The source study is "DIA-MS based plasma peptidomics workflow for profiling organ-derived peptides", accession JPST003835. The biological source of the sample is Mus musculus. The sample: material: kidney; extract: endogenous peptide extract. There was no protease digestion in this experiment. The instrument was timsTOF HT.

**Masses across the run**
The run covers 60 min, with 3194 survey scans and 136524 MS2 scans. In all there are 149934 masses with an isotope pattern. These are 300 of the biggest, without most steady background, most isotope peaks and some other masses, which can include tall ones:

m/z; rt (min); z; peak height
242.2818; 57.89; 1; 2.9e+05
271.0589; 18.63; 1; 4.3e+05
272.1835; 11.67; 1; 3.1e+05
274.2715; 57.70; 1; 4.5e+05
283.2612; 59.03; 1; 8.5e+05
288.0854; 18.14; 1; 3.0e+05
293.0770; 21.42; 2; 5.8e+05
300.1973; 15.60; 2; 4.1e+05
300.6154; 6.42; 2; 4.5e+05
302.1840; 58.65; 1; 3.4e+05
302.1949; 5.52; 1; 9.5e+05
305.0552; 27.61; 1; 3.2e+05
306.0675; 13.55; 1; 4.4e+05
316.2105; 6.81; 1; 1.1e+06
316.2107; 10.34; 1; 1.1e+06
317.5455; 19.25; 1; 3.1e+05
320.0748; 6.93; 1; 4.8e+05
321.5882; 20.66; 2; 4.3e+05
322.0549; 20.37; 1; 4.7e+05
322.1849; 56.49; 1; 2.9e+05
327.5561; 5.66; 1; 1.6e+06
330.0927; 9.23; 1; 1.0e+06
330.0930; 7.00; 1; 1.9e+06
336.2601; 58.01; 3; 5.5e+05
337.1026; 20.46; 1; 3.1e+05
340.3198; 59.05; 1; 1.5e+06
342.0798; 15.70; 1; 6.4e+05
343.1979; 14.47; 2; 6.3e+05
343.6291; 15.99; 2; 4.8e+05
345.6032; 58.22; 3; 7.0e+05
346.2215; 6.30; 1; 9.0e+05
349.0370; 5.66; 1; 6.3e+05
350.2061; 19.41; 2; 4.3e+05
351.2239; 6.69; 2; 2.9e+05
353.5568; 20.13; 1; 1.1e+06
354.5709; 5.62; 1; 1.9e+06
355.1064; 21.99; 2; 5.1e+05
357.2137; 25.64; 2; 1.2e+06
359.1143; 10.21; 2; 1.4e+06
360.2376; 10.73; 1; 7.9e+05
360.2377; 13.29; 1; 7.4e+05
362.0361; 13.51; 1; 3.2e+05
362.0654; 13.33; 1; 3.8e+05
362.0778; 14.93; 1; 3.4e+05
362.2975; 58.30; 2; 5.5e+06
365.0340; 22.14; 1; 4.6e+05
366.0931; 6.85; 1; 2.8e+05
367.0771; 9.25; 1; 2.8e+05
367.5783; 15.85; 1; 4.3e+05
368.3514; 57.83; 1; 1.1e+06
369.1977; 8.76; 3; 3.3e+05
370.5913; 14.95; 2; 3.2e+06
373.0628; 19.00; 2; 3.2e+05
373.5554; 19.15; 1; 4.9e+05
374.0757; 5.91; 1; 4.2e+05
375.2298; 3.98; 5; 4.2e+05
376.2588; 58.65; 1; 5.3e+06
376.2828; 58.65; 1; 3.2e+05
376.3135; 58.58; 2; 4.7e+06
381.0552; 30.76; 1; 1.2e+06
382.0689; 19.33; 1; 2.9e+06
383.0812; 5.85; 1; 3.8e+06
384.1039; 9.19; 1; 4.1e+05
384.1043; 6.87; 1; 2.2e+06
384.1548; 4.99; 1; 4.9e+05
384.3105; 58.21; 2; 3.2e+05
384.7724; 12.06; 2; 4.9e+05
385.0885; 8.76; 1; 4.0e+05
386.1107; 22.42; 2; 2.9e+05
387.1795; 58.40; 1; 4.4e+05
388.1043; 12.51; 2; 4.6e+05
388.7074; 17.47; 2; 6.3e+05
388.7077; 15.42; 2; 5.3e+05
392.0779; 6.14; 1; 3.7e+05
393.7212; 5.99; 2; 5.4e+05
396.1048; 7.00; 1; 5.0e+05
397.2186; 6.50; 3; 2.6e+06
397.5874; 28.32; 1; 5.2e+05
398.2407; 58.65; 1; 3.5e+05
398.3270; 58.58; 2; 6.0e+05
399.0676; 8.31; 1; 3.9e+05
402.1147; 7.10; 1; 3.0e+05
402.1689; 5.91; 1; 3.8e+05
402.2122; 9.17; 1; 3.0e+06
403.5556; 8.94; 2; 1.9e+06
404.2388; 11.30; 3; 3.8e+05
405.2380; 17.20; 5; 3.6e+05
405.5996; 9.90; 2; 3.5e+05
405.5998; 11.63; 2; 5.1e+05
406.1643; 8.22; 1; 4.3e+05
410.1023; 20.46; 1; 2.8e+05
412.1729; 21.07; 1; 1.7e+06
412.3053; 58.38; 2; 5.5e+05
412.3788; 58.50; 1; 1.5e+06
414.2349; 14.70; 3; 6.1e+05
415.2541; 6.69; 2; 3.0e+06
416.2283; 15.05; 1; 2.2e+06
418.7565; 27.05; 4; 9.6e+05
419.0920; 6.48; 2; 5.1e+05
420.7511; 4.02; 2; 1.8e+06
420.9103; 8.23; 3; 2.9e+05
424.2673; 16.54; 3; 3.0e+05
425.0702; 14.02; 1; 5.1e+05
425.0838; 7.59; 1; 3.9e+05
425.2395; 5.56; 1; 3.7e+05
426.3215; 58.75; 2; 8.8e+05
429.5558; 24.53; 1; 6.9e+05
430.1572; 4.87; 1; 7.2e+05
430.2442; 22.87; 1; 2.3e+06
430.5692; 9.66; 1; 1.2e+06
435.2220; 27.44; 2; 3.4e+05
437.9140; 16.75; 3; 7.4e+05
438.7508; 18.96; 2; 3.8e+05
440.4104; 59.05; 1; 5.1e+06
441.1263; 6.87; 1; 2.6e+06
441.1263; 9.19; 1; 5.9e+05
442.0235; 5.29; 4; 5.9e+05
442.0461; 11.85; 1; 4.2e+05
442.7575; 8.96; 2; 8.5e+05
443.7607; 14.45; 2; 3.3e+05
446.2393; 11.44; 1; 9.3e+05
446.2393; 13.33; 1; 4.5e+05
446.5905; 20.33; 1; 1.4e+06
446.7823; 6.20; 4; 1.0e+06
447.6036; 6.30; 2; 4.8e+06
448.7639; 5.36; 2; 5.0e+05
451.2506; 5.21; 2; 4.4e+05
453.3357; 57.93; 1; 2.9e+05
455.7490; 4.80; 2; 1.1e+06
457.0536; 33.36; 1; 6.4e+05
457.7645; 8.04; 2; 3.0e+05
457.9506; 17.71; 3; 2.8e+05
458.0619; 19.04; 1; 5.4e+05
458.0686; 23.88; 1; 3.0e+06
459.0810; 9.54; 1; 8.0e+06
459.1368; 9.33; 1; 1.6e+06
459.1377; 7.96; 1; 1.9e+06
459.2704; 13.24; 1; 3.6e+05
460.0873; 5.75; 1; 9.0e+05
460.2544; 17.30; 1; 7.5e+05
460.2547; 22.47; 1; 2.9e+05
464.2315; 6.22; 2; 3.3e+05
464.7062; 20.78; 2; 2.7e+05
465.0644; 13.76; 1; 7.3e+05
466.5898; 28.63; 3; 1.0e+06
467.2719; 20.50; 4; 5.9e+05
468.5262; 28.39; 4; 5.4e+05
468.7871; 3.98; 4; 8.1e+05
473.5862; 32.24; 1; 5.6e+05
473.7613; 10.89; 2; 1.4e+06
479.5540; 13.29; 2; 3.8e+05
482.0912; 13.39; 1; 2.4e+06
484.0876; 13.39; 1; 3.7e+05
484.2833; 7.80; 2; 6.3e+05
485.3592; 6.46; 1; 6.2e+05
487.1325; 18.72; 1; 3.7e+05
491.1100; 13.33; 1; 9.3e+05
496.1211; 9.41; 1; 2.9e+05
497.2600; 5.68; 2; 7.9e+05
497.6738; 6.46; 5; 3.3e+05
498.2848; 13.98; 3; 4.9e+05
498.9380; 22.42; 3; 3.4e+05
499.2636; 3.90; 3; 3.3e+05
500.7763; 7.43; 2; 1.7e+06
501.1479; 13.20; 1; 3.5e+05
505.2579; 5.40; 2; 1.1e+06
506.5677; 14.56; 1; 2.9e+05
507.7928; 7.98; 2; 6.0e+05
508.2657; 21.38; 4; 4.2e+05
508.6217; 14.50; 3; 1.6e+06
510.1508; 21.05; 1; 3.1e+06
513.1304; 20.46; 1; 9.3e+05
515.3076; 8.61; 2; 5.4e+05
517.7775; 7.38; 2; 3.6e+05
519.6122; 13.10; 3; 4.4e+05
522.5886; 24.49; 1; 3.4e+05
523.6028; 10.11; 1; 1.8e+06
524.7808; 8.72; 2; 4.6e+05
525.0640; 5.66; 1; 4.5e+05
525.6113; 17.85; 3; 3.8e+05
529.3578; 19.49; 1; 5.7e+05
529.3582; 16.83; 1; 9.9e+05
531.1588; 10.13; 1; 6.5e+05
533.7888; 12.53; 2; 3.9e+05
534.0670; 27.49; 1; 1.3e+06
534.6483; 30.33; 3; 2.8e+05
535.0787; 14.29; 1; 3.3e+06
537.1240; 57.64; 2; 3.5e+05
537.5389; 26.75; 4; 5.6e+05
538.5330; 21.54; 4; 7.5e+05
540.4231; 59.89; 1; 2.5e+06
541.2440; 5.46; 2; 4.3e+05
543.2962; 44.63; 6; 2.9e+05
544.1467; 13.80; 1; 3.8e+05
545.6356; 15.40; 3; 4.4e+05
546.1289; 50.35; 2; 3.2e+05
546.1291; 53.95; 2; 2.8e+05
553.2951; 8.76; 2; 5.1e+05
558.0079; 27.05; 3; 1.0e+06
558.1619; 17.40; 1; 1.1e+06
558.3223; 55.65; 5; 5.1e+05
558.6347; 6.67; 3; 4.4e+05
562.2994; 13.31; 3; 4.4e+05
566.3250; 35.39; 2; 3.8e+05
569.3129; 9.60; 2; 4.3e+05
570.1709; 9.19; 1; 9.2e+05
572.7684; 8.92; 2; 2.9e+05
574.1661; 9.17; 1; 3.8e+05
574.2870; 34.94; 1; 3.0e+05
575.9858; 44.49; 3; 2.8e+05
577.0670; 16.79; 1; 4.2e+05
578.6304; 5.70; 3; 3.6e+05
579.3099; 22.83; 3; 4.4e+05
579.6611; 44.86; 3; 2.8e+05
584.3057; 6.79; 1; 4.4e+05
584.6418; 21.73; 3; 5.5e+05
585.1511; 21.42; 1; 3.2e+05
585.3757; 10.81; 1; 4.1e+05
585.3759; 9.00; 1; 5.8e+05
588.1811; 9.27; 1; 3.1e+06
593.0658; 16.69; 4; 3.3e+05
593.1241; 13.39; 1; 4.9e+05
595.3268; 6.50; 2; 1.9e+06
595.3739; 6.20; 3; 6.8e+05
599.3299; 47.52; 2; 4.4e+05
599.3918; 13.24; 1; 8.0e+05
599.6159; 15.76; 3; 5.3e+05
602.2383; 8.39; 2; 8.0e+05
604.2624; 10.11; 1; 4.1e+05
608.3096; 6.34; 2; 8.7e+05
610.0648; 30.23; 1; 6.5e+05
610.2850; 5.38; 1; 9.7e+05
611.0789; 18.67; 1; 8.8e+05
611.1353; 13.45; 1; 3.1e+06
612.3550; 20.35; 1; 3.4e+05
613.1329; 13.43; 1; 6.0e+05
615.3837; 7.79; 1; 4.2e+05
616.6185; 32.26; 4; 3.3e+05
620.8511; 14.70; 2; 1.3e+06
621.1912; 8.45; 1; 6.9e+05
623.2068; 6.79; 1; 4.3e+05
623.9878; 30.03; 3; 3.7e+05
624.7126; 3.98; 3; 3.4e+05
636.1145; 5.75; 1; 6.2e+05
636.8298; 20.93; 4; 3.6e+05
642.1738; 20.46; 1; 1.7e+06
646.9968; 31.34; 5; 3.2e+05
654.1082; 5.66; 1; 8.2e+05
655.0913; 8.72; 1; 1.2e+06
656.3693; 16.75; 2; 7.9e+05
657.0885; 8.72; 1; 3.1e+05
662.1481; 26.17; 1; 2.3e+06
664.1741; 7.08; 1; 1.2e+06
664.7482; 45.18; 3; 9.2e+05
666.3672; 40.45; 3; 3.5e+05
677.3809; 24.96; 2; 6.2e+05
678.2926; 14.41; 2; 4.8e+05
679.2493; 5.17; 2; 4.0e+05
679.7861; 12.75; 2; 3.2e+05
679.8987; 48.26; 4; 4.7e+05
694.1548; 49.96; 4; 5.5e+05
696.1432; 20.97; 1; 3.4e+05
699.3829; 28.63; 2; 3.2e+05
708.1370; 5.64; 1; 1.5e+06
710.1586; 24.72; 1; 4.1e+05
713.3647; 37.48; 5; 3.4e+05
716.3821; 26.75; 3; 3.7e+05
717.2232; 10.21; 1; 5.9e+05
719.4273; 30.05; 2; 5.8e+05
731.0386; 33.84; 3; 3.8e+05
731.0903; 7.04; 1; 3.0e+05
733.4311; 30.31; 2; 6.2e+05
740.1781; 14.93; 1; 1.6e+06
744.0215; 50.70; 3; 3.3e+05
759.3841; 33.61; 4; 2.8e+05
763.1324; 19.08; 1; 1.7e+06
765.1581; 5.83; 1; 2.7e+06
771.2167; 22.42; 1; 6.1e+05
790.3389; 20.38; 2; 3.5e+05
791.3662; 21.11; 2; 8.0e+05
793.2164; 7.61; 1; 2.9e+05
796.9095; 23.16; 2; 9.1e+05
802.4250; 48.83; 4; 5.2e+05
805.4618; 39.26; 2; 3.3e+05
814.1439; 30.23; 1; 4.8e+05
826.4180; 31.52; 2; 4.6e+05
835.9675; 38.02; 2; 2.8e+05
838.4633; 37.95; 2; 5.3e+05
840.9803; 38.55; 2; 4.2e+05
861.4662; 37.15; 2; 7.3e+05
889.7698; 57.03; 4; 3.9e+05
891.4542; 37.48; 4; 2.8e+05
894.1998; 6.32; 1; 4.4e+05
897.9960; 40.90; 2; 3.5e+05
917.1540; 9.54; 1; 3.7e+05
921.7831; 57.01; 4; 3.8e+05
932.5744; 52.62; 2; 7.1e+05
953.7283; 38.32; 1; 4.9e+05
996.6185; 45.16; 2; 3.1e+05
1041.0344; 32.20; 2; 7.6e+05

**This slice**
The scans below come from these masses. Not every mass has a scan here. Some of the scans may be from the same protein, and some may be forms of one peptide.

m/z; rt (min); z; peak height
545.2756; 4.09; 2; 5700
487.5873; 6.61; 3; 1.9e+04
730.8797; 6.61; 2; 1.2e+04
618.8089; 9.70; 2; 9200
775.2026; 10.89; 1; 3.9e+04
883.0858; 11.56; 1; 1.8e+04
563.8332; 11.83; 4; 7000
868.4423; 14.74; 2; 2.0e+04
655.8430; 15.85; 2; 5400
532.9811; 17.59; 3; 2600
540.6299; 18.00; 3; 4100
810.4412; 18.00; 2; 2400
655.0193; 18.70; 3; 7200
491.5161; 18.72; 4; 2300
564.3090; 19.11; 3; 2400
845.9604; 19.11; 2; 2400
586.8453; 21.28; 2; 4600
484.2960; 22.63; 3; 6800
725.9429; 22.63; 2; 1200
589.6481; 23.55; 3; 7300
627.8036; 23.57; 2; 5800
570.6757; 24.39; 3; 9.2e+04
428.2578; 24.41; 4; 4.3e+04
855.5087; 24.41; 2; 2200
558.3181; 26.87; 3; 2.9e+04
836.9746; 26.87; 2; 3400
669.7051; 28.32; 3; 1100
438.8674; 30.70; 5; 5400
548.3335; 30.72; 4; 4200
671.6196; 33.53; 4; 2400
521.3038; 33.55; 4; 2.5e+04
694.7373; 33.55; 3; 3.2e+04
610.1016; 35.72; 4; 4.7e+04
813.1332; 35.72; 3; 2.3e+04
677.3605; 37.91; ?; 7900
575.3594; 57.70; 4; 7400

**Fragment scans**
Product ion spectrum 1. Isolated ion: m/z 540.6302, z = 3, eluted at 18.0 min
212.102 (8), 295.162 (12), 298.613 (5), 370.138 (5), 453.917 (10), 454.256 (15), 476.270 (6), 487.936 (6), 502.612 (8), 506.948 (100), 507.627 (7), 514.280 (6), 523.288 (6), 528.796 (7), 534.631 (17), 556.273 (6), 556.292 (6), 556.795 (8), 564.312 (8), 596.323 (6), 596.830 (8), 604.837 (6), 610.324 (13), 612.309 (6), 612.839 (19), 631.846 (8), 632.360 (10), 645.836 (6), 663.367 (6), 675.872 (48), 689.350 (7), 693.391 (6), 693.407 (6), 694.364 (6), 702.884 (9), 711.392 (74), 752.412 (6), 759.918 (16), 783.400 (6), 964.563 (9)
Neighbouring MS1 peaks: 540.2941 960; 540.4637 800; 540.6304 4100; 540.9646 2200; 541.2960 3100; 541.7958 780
Suggested sequence: TPASAQTAAKREIYL (firm, 99%)
Protein: Protocadherin 1 (Pcdh1, F7BJK1)
Explained peaks: 295.162 y2 +YL; 693.391 y5 +REI; 596.830 y10^2; 632.360 y11^2 +A; 675.872 y12^2 +S; 711.392 y13^2 +A; 759.918 y14^2 +P; 506.948 y14^3; 556.273 b6; 663.367 b13^2; 702.884 y13-NH3^2; 534.631 precursor-H2O^3

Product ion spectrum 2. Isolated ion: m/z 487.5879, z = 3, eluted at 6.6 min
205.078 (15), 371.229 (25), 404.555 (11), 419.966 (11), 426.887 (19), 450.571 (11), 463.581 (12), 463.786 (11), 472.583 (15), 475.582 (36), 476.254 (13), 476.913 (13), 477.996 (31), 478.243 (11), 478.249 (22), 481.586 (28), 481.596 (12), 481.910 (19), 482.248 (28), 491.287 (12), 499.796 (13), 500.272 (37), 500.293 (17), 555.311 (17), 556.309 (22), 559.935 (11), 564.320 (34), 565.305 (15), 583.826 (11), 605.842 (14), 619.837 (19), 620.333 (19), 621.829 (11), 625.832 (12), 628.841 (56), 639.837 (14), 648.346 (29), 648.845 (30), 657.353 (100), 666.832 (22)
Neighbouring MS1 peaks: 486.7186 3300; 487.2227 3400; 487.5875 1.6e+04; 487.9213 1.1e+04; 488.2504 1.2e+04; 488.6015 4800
Suggested sequence: KEIEKKLEEEGE (firm, 99%)
Protein: Sterol carrier protein 2 (Scp2, P32020)
Explained peaks: 666.832 y11^2; 371.229 b3 +KEI; 500.272 b4 +E; 499.796 b8^2; 564.320 b9^2 +E; 628.841 b10^2 +E; 657.353 b11^2 +G; 491.287 b8-NH3^2; 555.311 b9-H2O^2; 619.837 b10-H2O^2; 620.333 b10-NH3^2; 648.346 b11-H2O^2; 648.845 b11-NH3^2; 481.586 precursor-H2O^3; 481.910 precursor-NH3^3; 482.248 precursor-NH3^3 M+1

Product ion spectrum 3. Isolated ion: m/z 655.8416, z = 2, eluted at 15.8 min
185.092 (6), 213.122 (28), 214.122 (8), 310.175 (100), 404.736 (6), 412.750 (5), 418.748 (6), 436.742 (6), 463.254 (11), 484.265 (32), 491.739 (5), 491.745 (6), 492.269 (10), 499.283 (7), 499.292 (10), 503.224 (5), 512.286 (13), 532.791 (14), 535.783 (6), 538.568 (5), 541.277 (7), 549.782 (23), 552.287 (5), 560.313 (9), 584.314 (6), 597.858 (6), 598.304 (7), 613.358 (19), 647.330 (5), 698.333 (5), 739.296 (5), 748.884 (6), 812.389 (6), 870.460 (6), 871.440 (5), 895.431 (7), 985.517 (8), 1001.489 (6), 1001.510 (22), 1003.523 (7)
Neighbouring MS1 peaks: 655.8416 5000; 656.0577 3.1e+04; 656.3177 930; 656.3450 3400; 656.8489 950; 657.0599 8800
Suggested sequence: (ac)-AASKVKQDMPPP (firm, 99%)
Protein: NADH dehydrogenase [ubiquinone] 1 alpha subcomplex subunit 13 (Ndufa13, Q9ERS2)
Explained peaks: 213.122 y2 +PP; 310.175 y3 +P; 812.389 y7; 185.092 b2 +(ac)-AA; 499.283 b5 +SKV; 870.460 b8 +KQD; 1001.510 b9 +M; 549.782 b10^2 +P; 598.304 b11^2 +P; 541.277 b10-NH3^2; 647.330 precursor-NH3^2; 503.224 internal KQDM

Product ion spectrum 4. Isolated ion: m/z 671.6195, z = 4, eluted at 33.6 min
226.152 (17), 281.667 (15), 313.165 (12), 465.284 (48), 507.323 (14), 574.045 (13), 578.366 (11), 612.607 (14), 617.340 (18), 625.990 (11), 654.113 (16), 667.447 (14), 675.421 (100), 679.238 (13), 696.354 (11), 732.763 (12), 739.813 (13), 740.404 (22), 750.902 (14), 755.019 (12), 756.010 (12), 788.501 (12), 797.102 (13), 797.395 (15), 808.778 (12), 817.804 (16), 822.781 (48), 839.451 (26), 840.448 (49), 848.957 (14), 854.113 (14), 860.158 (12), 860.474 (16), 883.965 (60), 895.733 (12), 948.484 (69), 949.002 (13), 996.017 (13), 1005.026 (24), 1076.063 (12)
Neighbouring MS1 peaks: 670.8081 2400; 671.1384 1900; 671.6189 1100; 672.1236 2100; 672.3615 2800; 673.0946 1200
Suggested sequence: APKPAPLLESPFKDRDRFQLGTLS (good, 90%)
Protein: AP-3 complex subunit beta-1 (Ap3b1, Q9Z1T1)
Explained peaks: 840.448 y14^2; 883.965 y15^2 +S; 948.484 y16^2 +E; 1005.026 y17^2 +L; 740.404 y19^3 +PL; 465.284 b5; 281.667 b6^2 +P; 675.421 b7 +L; 788.501 b8 +L; 996.017 y17-H2O^2

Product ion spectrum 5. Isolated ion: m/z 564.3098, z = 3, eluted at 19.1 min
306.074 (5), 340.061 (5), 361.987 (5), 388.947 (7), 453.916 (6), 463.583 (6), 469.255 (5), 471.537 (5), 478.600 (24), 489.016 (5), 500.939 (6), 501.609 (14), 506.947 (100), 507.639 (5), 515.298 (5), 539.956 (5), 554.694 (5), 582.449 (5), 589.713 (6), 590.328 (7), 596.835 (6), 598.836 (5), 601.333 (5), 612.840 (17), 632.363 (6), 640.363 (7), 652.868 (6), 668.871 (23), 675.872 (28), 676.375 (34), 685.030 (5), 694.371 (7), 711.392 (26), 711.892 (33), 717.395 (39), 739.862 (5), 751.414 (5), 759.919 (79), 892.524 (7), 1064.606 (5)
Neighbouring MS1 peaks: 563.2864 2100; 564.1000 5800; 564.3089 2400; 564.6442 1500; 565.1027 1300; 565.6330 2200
Against scan 1, the neutral mass is about 71.04 Da heavier. The peaks in common include scan 1's y10^2, y11^2, y12^2, y13^2, y14^2 and y14^3.
Suggested sequence: ATPASAQTAAKREIYL (good, 90%)
Protein: Protocadherin 1 (Pcdh1, F7BJK1)
Explained peaks: 892.524 y7; 1064.606 y9 +TA; 596.835 y10^2 +Q; 632.363 y11^2 +A; 675.872 y12^2 +S; 711.392 y13^2 +A; 759.919 y14^2 +P; 506.947 y14^3; 676.375 y5-NH3; 751.414 y14-NH3^2; 711.892 y13^2 M+1

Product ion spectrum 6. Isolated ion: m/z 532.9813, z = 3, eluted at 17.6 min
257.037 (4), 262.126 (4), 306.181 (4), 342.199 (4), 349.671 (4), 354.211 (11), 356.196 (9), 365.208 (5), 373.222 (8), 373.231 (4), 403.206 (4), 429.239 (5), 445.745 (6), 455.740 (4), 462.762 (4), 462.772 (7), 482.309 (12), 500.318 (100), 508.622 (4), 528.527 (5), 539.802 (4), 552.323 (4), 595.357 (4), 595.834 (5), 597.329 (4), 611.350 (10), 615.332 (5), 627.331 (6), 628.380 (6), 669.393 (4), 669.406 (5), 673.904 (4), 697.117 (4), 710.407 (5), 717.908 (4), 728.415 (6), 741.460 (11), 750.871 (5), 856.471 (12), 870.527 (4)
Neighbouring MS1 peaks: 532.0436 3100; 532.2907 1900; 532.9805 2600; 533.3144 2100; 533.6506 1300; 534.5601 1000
Suggested sequence: MKLQNLQLQPGKAK (firm, 99%)
Protein: Sterol carrier protein 2 (Scp2, P32020)
Explained peaks: 500.318 y5; 628.380 y6 +Q; 741.460 y7 +L; 669.393 y12^2; 373.231 b3 +MKL; 615.332 b5 +QN; 728.415 b6 +L; 856.471 b7 +Q; 611.350 y6-NH3; 306.181 y6-NH3^2; 356.196 b3-NH3; 597.329 b5-H2O; 710.407 b6-H2O

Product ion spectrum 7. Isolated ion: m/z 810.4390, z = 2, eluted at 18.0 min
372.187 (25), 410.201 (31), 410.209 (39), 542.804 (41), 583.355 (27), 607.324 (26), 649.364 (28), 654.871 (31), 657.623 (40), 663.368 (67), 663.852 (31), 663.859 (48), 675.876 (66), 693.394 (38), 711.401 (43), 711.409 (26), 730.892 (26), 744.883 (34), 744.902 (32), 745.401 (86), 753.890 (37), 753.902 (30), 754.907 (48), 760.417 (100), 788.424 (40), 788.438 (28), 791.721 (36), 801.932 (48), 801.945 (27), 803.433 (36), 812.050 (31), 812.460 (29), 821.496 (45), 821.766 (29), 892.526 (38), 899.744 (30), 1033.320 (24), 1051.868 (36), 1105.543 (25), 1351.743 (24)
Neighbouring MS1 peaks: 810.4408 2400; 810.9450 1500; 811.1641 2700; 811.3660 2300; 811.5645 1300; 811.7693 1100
The same neutral mass as scan 1, at another charge and at about the same time. The peaks in common include that scan's b13^2, y5, y12^2 and y13^2.
Suggested sequence: TPASAQTAAKREIYL (firm, 99%)
Protein: Protocadherin 1 (Pcdh1, F7BJK1)
Explained peaks: 693.394 y5; 821.496 y6 +K; 892.526 y7 +A; 675.876 y12^2; 711.401 y13^2 +A; 663.368 b13^2; 744.902 b14^2 +Y; 410.201 b5-H2O; 801.932 precursor-NH3^2

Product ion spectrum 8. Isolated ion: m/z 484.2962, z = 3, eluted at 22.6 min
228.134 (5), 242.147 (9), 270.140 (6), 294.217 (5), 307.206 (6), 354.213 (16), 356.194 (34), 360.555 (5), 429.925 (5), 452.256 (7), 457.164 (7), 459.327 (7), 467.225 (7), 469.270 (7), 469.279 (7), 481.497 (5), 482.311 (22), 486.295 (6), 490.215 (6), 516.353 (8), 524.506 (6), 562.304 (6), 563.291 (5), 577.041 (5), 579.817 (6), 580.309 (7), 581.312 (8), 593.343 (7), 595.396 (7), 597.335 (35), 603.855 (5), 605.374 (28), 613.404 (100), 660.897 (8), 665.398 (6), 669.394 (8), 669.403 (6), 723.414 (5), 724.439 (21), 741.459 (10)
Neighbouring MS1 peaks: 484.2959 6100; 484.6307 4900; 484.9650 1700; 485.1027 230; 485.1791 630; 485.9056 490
Suggested sequence: LQNLQLQPGKAKL (firm, 99%)
Protein: Sterol carrier protein 2 (Scp2, P32020)
Explained peaks: 459.327 y4; 516.353 y5 +G; 613.404 y6 +P; 307.206 y6^2; 741.459 y7 +Q; 605.374 y11^2; 669.403 y12^2 +Q; 242.147 b2 +LQ; 356.194 b3 +N; 469.279 b4 +L; 597.335 b5 +Q; 724.439 y7-NH3; 660.897 y12-NH3^2; 452.256 b4-NH3; 580.309 b5-NH3; 228.134 internal NL; 354.213 internal PGKA; 482.311 internal PGKAK

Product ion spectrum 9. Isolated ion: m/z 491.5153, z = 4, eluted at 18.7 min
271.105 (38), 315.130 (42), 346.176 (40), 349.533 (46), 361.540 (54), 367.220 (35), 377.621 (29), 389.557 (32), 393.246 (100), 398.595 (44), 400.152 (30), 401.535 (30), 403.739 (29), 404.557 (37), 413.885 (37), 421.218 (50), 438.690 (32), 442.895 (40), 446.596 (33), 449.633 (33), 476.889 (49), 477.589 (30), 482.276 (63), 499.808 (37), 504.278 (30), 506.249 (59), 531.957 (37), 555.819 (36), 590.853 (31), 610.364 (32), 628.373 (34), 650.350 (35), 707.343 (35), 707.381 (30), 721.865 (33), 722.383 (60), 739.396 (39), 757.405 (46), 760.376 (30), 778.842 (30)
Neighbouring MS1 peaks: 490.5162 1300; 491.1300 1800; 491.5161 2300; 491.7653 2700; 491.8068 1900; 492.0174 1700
Suggested sequence: KEIEKKLEEEGEQFVK (good, 90%)
Protein: Sterol carrier protein 2 (Scp2, P32020)
Explained peaks: 393.246 y3 +FVK; 650.350 y5 +EQ; 707.381 y6 +G; 628.373 b5; 499.808 b8^2 +KLE; 721.865 b12^2; 504.278 y4-NH3; 610.364 b5-H2O; 315.130 internal GEQ

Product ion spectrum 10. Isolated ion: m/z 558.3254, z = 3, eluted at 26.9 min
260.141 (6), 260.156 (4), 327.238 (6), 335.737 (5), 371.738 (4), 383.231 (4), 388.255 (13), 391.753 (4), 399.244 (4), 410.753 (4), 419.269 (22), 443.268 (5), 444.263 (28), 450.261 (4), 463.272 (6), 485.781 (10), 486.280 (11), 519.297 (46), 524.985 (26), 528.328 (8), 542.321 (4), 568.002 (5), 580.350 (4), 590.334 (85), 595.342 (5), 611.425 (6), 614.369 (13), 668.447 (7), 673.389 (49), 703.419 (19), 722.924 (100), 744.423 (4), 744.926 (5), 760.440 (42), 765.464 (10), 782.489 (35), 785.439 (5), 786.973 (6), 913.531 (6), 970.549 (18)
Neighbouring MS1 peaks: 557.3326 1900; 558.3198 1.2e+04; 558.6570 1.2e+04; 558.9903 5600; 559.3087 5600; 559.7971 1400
Suggested sequence: GKLKIAGNMGLAMKLQ (firm, 99%)
Protein: Sterol carrier protein 2 (Scp2, P32020)
Explained peaks: 388.255 y3 +KLQ; 519.297 y4 +M; 590.334 y5 +A; 703.419 y6 +L; 760.440 y7 +G; 744.423 y14^2; 611.425 b6; 668.447 b7 +G; 782.489 b8 +N; 391.753 b8^2; 913.531 b9 +M; 970.549 b10 +G; 485.781 b10^2; 542.321 b11^2 +L; 765.464 b8-NH3; 383.231 b8-NH3^2; 260.141 internal MK; 444.263 internal LAMK; 486.280 b10^2 M+1; 744.926 y14^2 M+1

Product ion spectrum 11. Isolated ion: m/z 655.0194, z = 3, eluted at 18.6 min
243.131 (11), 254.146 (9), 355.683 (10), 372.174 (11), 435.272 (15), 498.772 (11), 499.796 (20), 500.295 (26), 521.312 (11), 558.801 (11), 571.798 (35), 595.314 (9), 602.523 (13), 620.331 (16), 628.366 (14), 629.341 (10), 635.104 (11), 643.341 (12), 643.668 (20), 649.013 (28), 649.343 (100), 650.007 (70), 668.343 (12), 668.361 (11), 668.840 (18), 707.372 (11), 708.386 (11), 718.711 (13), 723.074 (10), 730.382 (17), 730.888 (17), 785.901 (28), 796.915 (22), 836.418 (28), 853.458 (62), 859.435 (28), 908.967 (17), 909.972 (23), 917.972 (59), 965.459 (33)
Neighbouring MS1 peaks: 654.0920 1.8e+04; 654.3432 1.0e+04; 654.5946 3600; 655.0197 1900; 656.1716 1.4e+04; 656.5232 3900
The same neutral mass as scan 9, in a different charge state and at about the same time. Recurring here: scan 9's b5, b8^2 and y6.
Suggested sequence: KEIEKKLEEEGEQFVK (firm, 99%)
Protein: Sterol carrier protein 2 (Scp2, P32020)
Explained peaks: 521.312 y4; 707.372 y6 +GE; 836.418 y7 +E; 965.459 y8 +E; 668.343 y11^2 +KLE; 796.915 y13^2 +EK; 853.458 y14^2 +I; 917.972 y15^2 +E; 628.366 b5; 435.272 b7^2 +KL; 499.796 b8^2 +E; 785.901 b13^2; 859.435 b14^2 +F; 908.967 b15^2 +V; 620.331 b10-NH3^2; 649.013 precursor-H2O^3; 649.343 precursor-NH3^3; 372.174 internal EIE; 668.840 y11^2 M+1

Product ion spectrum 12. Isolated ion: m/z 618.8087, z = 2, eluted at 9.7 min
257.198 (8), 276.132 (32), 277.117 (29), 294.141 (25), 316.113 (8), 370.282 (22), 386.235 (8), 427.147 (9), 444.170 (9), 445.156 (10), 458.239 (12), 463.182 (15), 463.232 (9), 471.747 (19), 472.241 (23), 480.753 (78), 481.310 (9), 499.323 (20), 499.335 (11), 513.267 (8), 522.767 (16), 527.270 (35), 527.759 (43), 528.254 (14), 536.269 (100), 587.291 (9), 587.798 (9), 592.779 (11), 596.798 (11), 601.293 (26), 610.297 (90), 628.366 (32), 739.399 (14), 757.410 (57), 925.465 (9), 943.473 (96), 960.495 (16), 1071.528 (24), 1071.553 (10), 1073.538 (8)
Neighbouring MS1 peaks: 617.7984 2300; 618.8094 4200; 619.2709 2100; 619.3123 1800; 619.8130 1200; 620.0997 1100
Suggested sequence: KKLEEEGEQF (firm, 99%)
Protein: Sterol carrier protein 2 (Scp2, P32020)
Explained peaks: 294.141 y2 +QF; 257.198 b2 +KK; 370.282 b3 +L; 499.323 b4 +E; 628.366 b5 +E; 757.410 b6 +E; 943.473 b8 +GE; 472.241 b8^2; 1071.528 b9 +Q; 536.269 b9^2; 276.132 y2-H2O; 277.117 y2-NH3; 463.182 y4-NH3; 481.310 b4-H2O; 739.399 b6-H2O; 925.465 b8-H2O; 463.232 b8-H2O^2; 527.270 b9-H2O^2; 527.759 b9-NH3^2; 610.297 precursor-NH3^2; 316.113 internal EEG; 444.170 internal EGEQ; 445.156 internal EEEG

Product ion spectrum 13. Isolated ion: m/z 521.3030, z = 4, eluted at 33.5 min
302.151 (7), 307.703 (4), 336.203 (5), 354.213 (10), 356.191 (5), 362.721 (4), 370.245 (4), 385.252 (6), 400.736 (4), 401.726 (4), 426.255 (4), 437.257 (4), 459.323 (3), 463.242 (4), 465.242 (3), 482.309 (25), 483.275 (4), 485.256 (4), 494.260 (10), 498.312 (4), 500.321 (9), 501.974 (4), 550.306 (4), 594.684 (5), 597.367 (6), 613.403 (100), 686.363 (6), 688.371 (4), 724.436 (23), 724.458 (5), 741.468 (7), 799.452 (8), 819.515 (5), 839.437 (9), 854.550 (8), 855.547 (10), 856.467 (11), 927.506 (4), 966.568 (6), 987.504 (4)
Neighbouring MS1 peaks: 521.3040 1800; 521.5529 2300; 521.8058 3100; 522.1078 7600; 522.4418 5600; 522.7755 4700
Relative to scan 8, this peptide measures about 631.32 Da heavier. Shared peaks include that scan's y4, y6 and y7. Shifted by that mass: that scan's b3 to 987.504 (b9 here).
Suggested sequence: MGLAMKLQNLQLQPGKAKL (good, 90%)
Protein: Sterol carrier protein 2 (Scp2, P32020)
Explained peaks: 459.323 y4; 613.403 y6 +PG; 741.468 y7 +Q; 854.550 y8 +L; 302.151 b3 +MGL; 987.504 b9; 494.260 b9^2; 724.436 y7-NH3; 362.721 y7-NH3^2; 485.256 b9-H2O^2; 354.213 internal PGKA; 356.191 internal LQN; 370.245 internal KLQ; 385.252 internal GKAK; 482.309 internal PGKAK

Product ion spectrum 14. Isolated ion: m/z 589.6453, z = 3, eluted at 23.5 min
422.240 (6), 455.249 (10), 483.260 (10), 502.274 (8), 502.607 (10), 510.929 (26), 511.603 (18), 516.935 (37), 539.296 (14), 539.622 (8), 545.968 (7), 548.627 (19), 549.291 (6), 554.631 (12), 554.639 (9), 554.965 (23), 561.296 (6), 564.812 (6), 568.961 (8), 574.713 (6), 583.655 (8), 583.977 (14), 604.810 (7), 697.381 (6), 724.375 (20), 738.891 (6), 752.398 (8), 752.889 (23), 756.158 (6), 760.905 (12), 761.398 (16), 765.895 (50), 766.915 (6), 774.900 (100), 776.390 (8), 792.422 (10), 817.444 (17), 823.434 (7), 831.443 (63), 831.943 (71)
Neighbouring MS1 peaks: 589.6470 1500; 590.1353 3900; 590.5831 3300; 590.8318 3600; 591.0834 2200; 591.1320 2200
Suggested sequence: SPFKDRDRFQLGTLS (tentative, 60%)
Protein: AP-3 complex subunit beta-1 (Ap3b1, Q9Z1T1), if the peptide is right
Explained peaks: 724.375 b12^2; 774.900 b13^2 +T; 831.443 b14^2 +L; 831.943 y14-NH3^2; 765.895 b13-H2O^2; 583.977 precursor-NH3^3

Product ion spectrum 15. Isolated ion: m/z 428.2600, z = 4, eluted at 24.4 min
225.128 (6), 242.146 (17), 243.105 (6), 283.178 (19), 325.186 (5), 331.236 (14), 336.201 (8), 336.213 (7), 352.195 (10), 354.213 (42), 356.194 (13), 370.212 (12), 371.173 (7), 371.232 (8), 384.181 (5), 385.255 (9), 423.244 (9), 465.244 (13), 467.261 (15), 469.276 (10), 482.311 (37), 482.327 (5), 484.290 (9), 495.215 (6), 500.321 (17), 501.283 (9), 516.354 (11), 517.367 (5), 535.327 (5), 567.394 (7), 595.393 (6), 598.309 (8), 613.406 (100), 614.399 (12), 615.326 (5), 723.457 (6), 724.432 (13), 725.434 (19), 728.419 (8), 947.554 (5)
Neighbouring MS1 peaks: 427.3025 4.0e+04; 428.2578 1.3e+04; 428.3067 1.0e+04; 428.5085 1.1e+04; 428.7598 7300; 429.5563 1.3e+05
Against scan 6, the neutral mass is about 113.09 Da heavier. Shared peaks include that scan's b5 and b6. Moved by the same mass: scan 6's y5 to 613.406 (y6 here).
Suggested sequence: MKLQNLQLQPGKAKL (firm, 99%)
Protein: Sterol carrier protein 2 (Scp2, P32020)
Explained peaks: 331.236 y3 +AKL; 516.354 y5 +GK; 613.406 y6 +P; 371.232 y7^2 +Q; 484.290 y13^3; 501.283 b4; 615.326 b5 +N; 728.419 b6 +L; 724.432 y7-NH3; 356.194 b3-NH3; 242.146 b4-H2O^2; 598.309 b5-NH3; 283.178 internal PGK; 354.213 internal PGKA; 370.212 internal QLQ; 385.255 internal GKAK; 467.261 internal QLQP; 469.276 internal LQNL; 482.311 internal PGKAK

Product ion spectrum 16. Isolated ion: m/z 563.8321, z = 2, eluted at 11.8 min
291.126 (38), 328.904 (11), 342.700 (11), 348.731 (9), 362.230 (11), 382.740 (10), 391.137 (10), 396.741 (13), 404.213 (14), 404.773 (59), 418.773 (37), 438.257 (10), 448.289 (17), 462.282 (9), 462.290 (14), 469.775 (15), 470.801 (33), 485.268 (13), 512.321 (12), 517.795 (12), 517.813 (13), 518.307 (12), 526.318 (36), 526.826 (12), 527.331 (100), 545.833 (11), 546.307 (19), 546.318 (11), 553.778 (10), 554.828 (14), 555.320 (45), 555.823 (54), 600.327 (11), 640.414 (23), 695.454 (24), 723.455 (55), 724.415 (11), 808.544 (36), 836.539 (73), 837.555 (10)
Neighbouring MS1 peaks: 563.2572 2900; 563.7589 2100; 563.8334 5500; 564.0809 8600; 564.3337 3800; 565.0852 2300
Suggested sequence: RELKPVLSQG (good, 85%)
Protein: AP-3 complex subunit beta-1 (Ap3b1, Q9Z1T1)
Explained peaks: 404.213 y4; 527.331 b4; 723.455 b6 +PV; 362.230 b6^2; 836.539 b7 +L; 418.773 b7^2; 462.290 b8^2 +S; 526.318 b9^2 +Q; 485.268 y5-H2O; 695.454 a6; 808.544 a7; 554.828 precursor-H2O^2; 555.320 precursor-NH3^2; 555.823 precursor-NH3^2 M+1

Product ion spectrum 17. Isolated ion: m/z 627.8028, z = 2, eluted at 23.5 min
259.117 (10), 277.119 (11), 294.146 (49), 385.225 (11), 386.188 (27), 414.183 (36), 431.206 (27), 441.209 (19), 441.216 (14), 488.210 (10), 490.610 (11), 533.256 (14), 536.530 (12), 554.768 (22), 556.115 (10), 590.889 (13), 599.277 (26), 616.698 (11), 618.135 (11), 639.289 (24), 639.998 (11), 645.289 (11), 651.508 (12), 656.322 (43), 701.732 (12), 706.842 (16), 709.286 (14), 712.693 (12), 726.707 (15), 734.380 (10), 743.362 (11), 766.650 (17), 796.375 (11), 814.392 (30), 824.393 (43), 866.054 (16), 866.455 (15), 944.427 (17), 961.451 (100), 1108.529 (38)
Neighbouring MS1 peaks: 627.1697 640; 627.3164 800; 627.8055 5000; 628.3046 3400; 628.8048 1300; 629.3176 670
Suggested sequence: GKMNPQSAFFQ (firm, 99%)
Protein: Sterol carrier protein 2 (Scp2, P32020)
Explained peaks: 294.146 y2 +FQ; 441.216 y3 +F; 824.393 y7; 431.206 b4; 656.322 b6 +PQ; 814.392 b8 +SA; 961.451 b9 +F; 1108.529 b10 +F; 554.768 b10^2; 277.119 y2-NH3; 414.183 b4-NH3; 639.289 b6-NH3; 796.375 b8-H2O; 944.427 b9-NH3

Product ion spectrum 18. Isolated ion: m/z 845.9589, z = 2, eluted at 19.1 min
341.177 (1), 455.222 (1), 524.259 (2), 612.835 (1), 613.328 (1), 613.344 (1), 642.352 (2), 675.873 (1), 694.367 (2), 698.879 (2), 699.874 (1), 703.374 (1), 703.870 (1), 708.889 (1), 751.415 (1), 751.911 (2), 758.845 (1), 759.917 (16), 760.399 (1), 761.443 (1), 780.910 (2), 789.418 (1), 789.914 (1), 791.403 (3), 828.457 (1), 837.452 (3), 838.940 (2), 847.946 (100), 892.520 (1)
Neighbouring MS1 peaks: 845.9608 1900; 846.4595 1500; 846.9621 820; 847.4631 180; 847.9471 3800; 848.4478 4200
The same neutral mass as scan 5, at another charge and at about the same time. Shared peaks include scan 5's y7, y12^2 and y14^2.
Suggested sequence: ATPASAQTAAKREIYL (good, 90%)
Protein: Protocadherin 1 (Pcdh1, F7BJK1)
Explained peaks: 892.520 y7; 675.873 y12^2; 759.917 y14^2 +PA; 341.177 b4; 698.879 b14^2; 751.415 y14-NH3^2; 837.452 precursor-NH3^2; 751.911 y14-NH3^2 M+1

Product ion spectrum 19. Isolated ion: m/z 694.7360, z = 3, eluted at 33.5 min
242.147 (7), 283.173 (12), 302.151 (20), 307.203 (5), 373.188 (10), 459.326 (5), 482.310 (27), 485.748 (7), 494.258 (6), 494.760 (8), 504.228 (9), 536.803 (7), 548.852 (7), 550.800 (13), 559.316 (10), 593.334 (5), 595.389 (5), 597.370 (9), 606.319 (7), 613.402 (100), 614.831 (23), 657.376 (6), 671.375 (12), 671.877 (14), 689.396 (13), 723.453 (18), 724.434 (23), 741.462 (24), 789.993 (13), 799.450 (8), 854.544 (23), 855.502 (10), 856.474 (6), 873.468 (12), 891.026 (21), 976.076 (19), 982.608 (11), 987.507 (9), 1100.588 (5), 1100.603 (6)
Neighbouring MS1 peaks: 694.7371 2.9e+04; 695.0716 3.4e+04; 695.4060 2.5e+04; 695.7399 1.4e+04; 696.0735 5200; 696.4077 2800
Same neutral mass as scan 13, in a different charge state and at about the same time. Recurring here: scan 13's b3, b9, b9^2, y4, y6, y7 and y8.
Suggested sequence: MGLAMKLQNLQLQPGKAKL (firm, 99%)
Protein: Sterol carrier protein 2 (Scp2, P32020)
Explained peaks: 459.326 y4; 613.402 y6 +PG; 307.203 y6^2; 741.462 y7 +Q; 854.544 y8 +L; 982.608 y9 +Q; 789.993 y14^2; 855.502 y15^2 +M; 891.026 y16^2 +A; 976.076 y18^2 +GL; 302.151 b3 +MGL; 373.188 b4 +A; 504.228 b5 +M; 873.468 b8 +KLQ; 987.507 b9 +N; 494.258 b9^2; 1100.603 b10 +L; 550.800 b10^2; 614.831 b11^2 +Q; 671.375 b12^2 +L; 724.434 y7-NH3; 485.748 b9-NH3^2; 606.319 b11-NH3^2; 283.173 internal PGK; 482.310 internal PGKAK; 494.760 b9^2 M+1; 671.877 b12^2 M+1

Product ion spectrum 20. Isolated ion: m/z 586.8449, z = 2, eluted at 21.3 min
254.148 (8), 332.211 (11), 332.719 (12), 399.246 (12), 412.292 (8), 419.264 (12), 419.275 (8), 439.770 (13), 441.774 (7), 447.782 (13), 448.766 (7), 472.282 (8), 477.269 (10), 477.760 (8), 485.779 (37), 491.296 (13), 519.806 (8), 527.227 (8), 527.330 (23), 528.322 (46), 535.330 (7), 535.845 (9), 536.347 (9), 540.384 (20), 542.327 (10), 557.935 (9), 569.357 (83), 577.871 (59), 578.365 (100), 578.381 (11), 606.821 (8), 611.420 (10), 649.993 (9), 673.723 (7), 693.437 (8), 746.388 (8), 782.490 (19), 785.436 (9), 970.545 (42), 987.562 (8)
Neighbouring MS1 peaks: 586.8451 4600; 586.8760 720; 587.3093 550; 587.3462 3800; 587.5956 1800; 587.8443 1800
Against scan 10, this peptide measures about 500.28 Da lighter. Shared peaks include scan 10's b6, b8, b10, b10^2 and b11^2.
Suggested sequence: GKLKIAGNMGLA (firm, 99%)
Protein: Sterol carrier protein 2 (Scp2, P32020)
Explained peaks: 746.388 y8; 987.562 y10 +LK; 540.384 b5; 611.420 b6 +A; 782.490 b8 +GN; 970.545 b10 +MG; 485.779 b10^2; 542.327 b11^2 +L; 477.269 b10-NH3^2

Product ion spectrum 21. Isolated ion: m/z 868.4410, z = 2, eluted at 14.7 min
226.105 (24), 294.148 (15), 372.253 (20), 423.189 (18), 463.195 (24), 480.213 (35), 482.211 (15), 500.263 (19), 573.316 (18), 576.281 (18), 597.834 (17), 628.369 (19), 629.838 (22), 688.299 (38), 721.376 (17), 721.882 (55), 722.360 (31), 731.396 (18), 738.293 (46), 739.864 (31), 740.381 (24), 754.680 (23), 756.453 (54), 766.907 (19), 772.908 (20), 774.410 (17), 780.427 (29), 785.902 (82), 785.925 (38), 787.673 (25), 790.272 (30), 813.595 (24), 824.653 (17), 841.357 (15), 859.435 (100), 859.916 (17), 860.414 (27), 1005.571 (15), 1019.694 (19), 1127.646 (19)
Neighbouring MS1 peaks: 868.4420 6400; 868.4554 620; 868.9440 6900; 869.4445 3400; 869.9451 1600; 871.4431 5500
Compared with scan 9, this peptide measures about 227.16 Da lighter. Recurring here: scan 9's b5 and b12^2. Shifted by that mass: scan 9's y5 to 423.189 (y3 here), y6 to 480.213 (y4 here).
Suggested sequence: KEIEKKLEEEGEQF (firm, 99%)
Protein: Sterol carrier protein 2 (Scp2, P32020)
Explained peaks: 294.148 y2 +QF; 423.189 y3 +E; 480.213 y4 +G; 738.293 y6 +EE; 739.864 y12^2; 500.263 b4; 628.369 b5 +K; 756.453 b6 +K; 1127.646 b9 +LEE; 721.882 b12^2 +EGE; 785.902 b13^2 +Q; 859.435 precursor-H2O^2; 859.916 precursor-NH3^2; 860.414 precursor-NH3^2 M+1

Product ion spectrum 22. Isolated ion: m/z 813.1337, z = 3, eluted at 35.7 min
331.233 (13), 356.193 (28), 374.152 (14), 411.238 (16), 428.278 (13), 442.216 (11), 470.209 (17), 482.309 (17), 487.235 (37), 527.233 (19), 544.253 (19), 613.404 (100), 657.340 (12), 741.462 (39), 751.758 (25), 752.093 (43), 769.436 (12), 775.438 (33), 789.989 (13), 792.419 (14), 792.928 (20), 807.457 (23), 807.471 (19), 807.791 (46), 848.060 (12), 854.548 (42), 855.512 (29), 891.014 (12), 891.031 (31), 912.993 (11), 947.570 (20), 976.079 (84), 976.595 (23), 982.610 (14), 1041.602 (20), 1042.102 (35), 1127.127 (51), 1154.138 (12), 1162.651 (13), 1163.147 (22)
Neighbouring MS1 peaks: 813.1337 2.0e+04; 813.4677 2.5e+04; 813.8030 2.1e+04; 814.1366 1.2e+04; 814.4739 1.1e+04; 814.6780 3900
Compared with scan 19, the neutral mass is about 355.19 Da heavier. Recurring here: scan 19's y6, y7, y8, y9, y14^2, y15^2, y16^2 and y18^2. Moved by the same mass, divided by the ion's charge: scan 19's b3 to 657.340 (b7 here), b11^2 to 792.419 (b15^2 here).
Suggested sequence: IAGNMGLAMKLQNLQLQPGKAKL (firm, 99%)
Protein: Sterol carrier protein 2 (Scp2, P32020)
Explained peaks: 331.233 y3 +AKL; 613.404 y6 +PGK; 741.462 y7 +Q; 854.548 y8 +L; 982.610 y9 +Q; 789.989 y14^2; 855.512 y15^2 +M; 891.031 y16^2 +A; 947.570 y17^2 +L; 976.079 y18^2 +G; 1041.602 y19^2 +M; 1127.127 y21^2 +GN; 751.758 y21^3; 1162.651 y22^2 +A; 775.438 y22^3; 356.193 b4; 487.235 b5 +M; 544.253 b6 +G; 657.340 b7 +L; 792.419 b15^2; 912.993 b17^2 +LQ; 1154.138 y22-NH3^2; 470.209 b5-NH3; 527.233 b6-NH3; 807.457 precursor-NH3^3; 374.152 internal AGNM; 411.238 internal QPGK; 482.309 internal PGKAK; 752.093 y21^3 M+1; 807.791 precursor-NH3^3 M+1; 1042.102 y19^2 M+1; 1163.147 y22^2 M+1

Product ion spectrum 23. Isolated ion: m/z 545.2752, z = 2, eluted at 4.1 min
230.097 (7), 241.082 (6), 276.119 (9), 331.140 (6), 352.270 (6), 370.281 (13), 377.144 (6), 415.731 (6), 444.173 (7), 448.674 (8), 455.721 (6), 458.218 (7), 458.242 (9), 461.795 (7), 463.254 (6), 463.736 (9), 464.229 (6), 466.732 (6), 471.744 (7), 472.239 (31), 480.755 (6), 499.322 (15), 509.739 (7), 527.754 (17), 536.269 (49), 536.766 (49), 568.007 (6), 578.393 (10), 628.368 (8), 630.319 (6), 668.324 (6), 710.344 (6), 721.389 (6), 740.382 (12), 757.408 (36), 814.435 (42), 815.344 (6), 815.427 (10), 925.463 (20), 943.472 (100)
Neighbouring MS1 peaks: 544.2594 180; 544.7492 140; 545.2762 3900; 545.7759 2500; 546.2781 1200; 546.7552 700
Compared with scan 12, the neutral mass is about 147.07 Da lighter. Shared peaks include scan 12's b3, b4, b5, b6, b8 and b8^2.
Suggested sequence: KKLEEEGEQ (firm, 99%)
Protein: Sterol carrier protein 2 (Scp2, P32020)
Explained peaks: 276.119 y2 +EQ; 370.281 b3 +KKL; 499.322 b4 +E; 628.368 b5 +E; 757.408 b6 +E; 814.435 b7 +G; 943.472 b8 +E; 472.239 b8^2; 444.173 y4-H2O; 815.344 y7-H2O; 352.270 b3-H2O; 740.382 b6-NH3; 925.463 b8-H2O; 536.269 precursor-H2O^2; 536.766 precursor-NH3^2

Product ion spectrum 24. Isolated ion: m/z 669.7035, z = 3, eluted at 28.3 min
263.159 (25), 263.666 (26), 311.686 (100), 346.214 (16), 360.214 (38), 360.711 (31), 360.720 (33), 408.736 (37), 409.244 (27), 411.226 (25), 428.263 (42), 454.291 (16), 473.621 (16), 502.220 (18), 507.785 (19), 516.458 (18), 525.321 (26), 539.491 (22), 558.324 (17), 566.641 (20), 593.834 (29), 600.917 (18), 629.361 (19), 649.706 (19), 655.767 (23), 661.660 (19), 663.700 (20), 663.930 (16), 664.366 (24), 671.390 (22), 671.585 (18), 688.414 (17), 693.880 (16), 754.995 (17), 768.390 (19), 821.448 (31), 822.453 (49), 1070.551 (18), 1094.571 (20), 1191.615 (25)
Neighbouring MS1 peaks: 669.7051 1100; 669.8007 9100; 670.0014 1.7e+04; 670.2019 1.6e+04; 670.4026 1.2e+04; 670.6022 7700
Suggested sequence: SRLAPPPPPTATPGTPHLLS (good, 90%)
Protein: Probable fibrosin-1 (Fbrs, Q8R089)
Explained peaks: 821.448 y8; 411.226 y8^2; 1094.571 y11 +TAT; 1191.615 y12 +P; 428.263 b4; 525.321 b5 +P; 263.159 b5^2; 311.686 b6^2 +P; 360.214 b7^2 +P; 408.736 b8^2 +P; 507.785 b10^2 +PT; 593.834 b12^2 +AT; 663.700 precursor-H2O^3

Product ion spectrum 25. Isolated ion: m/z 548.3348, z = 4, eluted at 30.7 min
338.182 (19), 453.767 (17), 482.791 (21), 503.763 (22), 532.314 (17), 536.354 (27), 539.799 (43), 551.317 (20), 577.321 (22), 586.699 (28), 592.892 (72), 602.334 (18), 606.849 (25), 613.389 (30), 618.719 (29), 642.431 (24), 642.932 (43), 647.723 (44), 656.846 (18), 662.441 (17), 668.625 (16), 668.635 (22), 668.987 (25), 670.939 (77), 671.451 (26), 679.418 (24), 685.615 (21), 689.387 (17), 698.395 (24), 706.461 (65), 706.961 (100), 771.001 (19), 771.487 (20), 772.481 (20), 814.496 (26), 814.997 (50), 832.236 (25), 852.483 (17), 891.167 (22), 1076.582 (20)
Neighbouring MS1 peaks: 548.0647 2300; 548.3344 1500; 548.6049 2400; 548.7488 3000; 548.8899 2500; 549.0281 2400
Suggested sequence: HISPKSEAGVISKSLVRLLR (good, 90%)
Protein: AP-3 complex subunit beta-1 (Ap3b1, Q9Z1T1)
Explained peaks: 536.354 y9^2; 592.892 y10^2 +I; 642.431 y11^2 +V; 670.939 y12^2 +G; 706.461 y13^2 +A; 814.496 y15^2 +SE; 338.182 b3 +HIS; 503.763 b10^2; 706.961 y13^2 M+1; 814.997 y15^2 M+1

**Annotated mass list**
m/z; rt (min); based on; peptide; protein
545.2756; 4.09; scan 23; KKLEEEGEQ; Scp2
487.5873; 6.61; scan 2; KEIEKKLEEEGE; Scp2
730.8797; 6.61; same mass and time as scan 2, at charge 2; KEIEKKLEEEGE; Scp2
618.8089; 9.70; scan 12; KKLEEEGEQF; Scp2
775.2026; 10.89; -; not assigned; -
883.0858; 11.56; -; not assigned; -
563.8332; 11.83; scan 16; RELKPVLSQG; Ap3b1
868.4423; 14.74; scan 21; KEIEKKLEEEGEQF; Scp2
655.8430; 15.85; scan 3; (ac)-AASKVKQDMPPP; Ndufa13
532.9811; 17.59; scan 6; MKLQNLQLQPGKAK; Scp2
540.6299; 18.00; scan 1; TPASAQTAAKREIYL; Pcdh1
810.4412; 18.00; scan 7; TPASAQTAAKREIYL; Pcdh1
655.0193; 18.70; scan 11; KEIEKKLEEEGEQFVK; Scp2
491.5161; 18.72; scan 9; KEIEKKLEEEGEQFVK; Scp2
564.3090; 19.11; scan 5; ATPASAQTAAKREIYL; Pcdh1
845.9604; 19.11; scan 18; ATPASAQTAAKREIYL; Pcdh1
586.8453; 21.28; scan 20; GKLKIAGNMGLA; Scp2
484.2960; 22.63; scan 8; LQNLQLQPGKAKL; Scp2
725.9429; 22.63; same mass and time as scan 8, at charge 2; LQNLQLQPGKAKL; Scp2
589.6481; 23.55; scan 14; SPFKDRDRFQLGTLS (uncertain); Ap3b1, if the peptide is right
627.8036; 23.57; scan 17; GKMNPQSAFFQ; Scp2
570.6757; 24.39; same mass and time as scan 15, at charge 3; MKLQNLQLQPGKAKL; Scp2
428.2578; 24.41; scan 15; MKLQNLQLQPGKAKL; Scp2
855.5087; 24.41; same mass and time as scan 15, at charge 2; MKLQNLQLQPGKAKL; Scp2
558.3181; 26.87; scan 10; GKLKIAGNMGLAMKLQ; Scp2
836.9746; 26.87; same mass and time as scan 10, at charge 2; GKLKIAGNMGLAMKLQ; Scp2
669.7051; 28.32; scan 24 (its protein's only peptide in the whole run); SRLAPPPPPTATPGTPHLLS; Fbrs (rests on one peptide)
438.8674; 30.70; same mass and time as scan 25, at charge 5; HISPKSEAGVISKSLVRLLR; Ap3b1
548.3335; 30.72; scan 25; HISPKSEAGVISKSLVRLLR; Ap3b1
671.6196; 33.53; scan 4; APKPAPLLESPFKDRDRFQLGTLS; Ap3b1
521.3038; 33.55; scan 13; MGLAMKLQNLQLQPGKAKL; Scp2
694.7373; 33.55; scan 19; MGLAMKLQNLQLQPGKAKL; Scp2
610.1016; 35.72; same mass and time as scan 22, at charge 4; IAGNMGLAMKLQNLQLQPGKAKL; Scp2
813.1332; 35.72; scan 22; IAGNMGLAMKLQNLQLQPGKAKL; Scp2
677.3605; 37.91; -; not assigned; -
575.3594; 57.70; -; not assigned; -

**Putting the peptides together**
- Scans 1, 5, 7 and 18: 2 peptides of Protocadherin 1 (Pcdh1, F7BJK1). These scans cover residues 1062-1077 of its 1077 residues.
- Scans 2, 6, 8, 9, 10, 11, 12, 13, 15, 17, 19, 20, 21, 22 and 23: 13 peptides of Sterol carrier protein 2 (Scp2, P32020). These scans cover residues 438-453 and 510-547 of its 547 residues.
- Scans 4, 16 and 25: 3 peptides of AP-3 complex subunit beta-1 (Ap3b1, Q9Z1T1). These scans cover residues 326-345, 601-624 and 1096-1105 of its 1105 residues. Scan 14 may belong here too.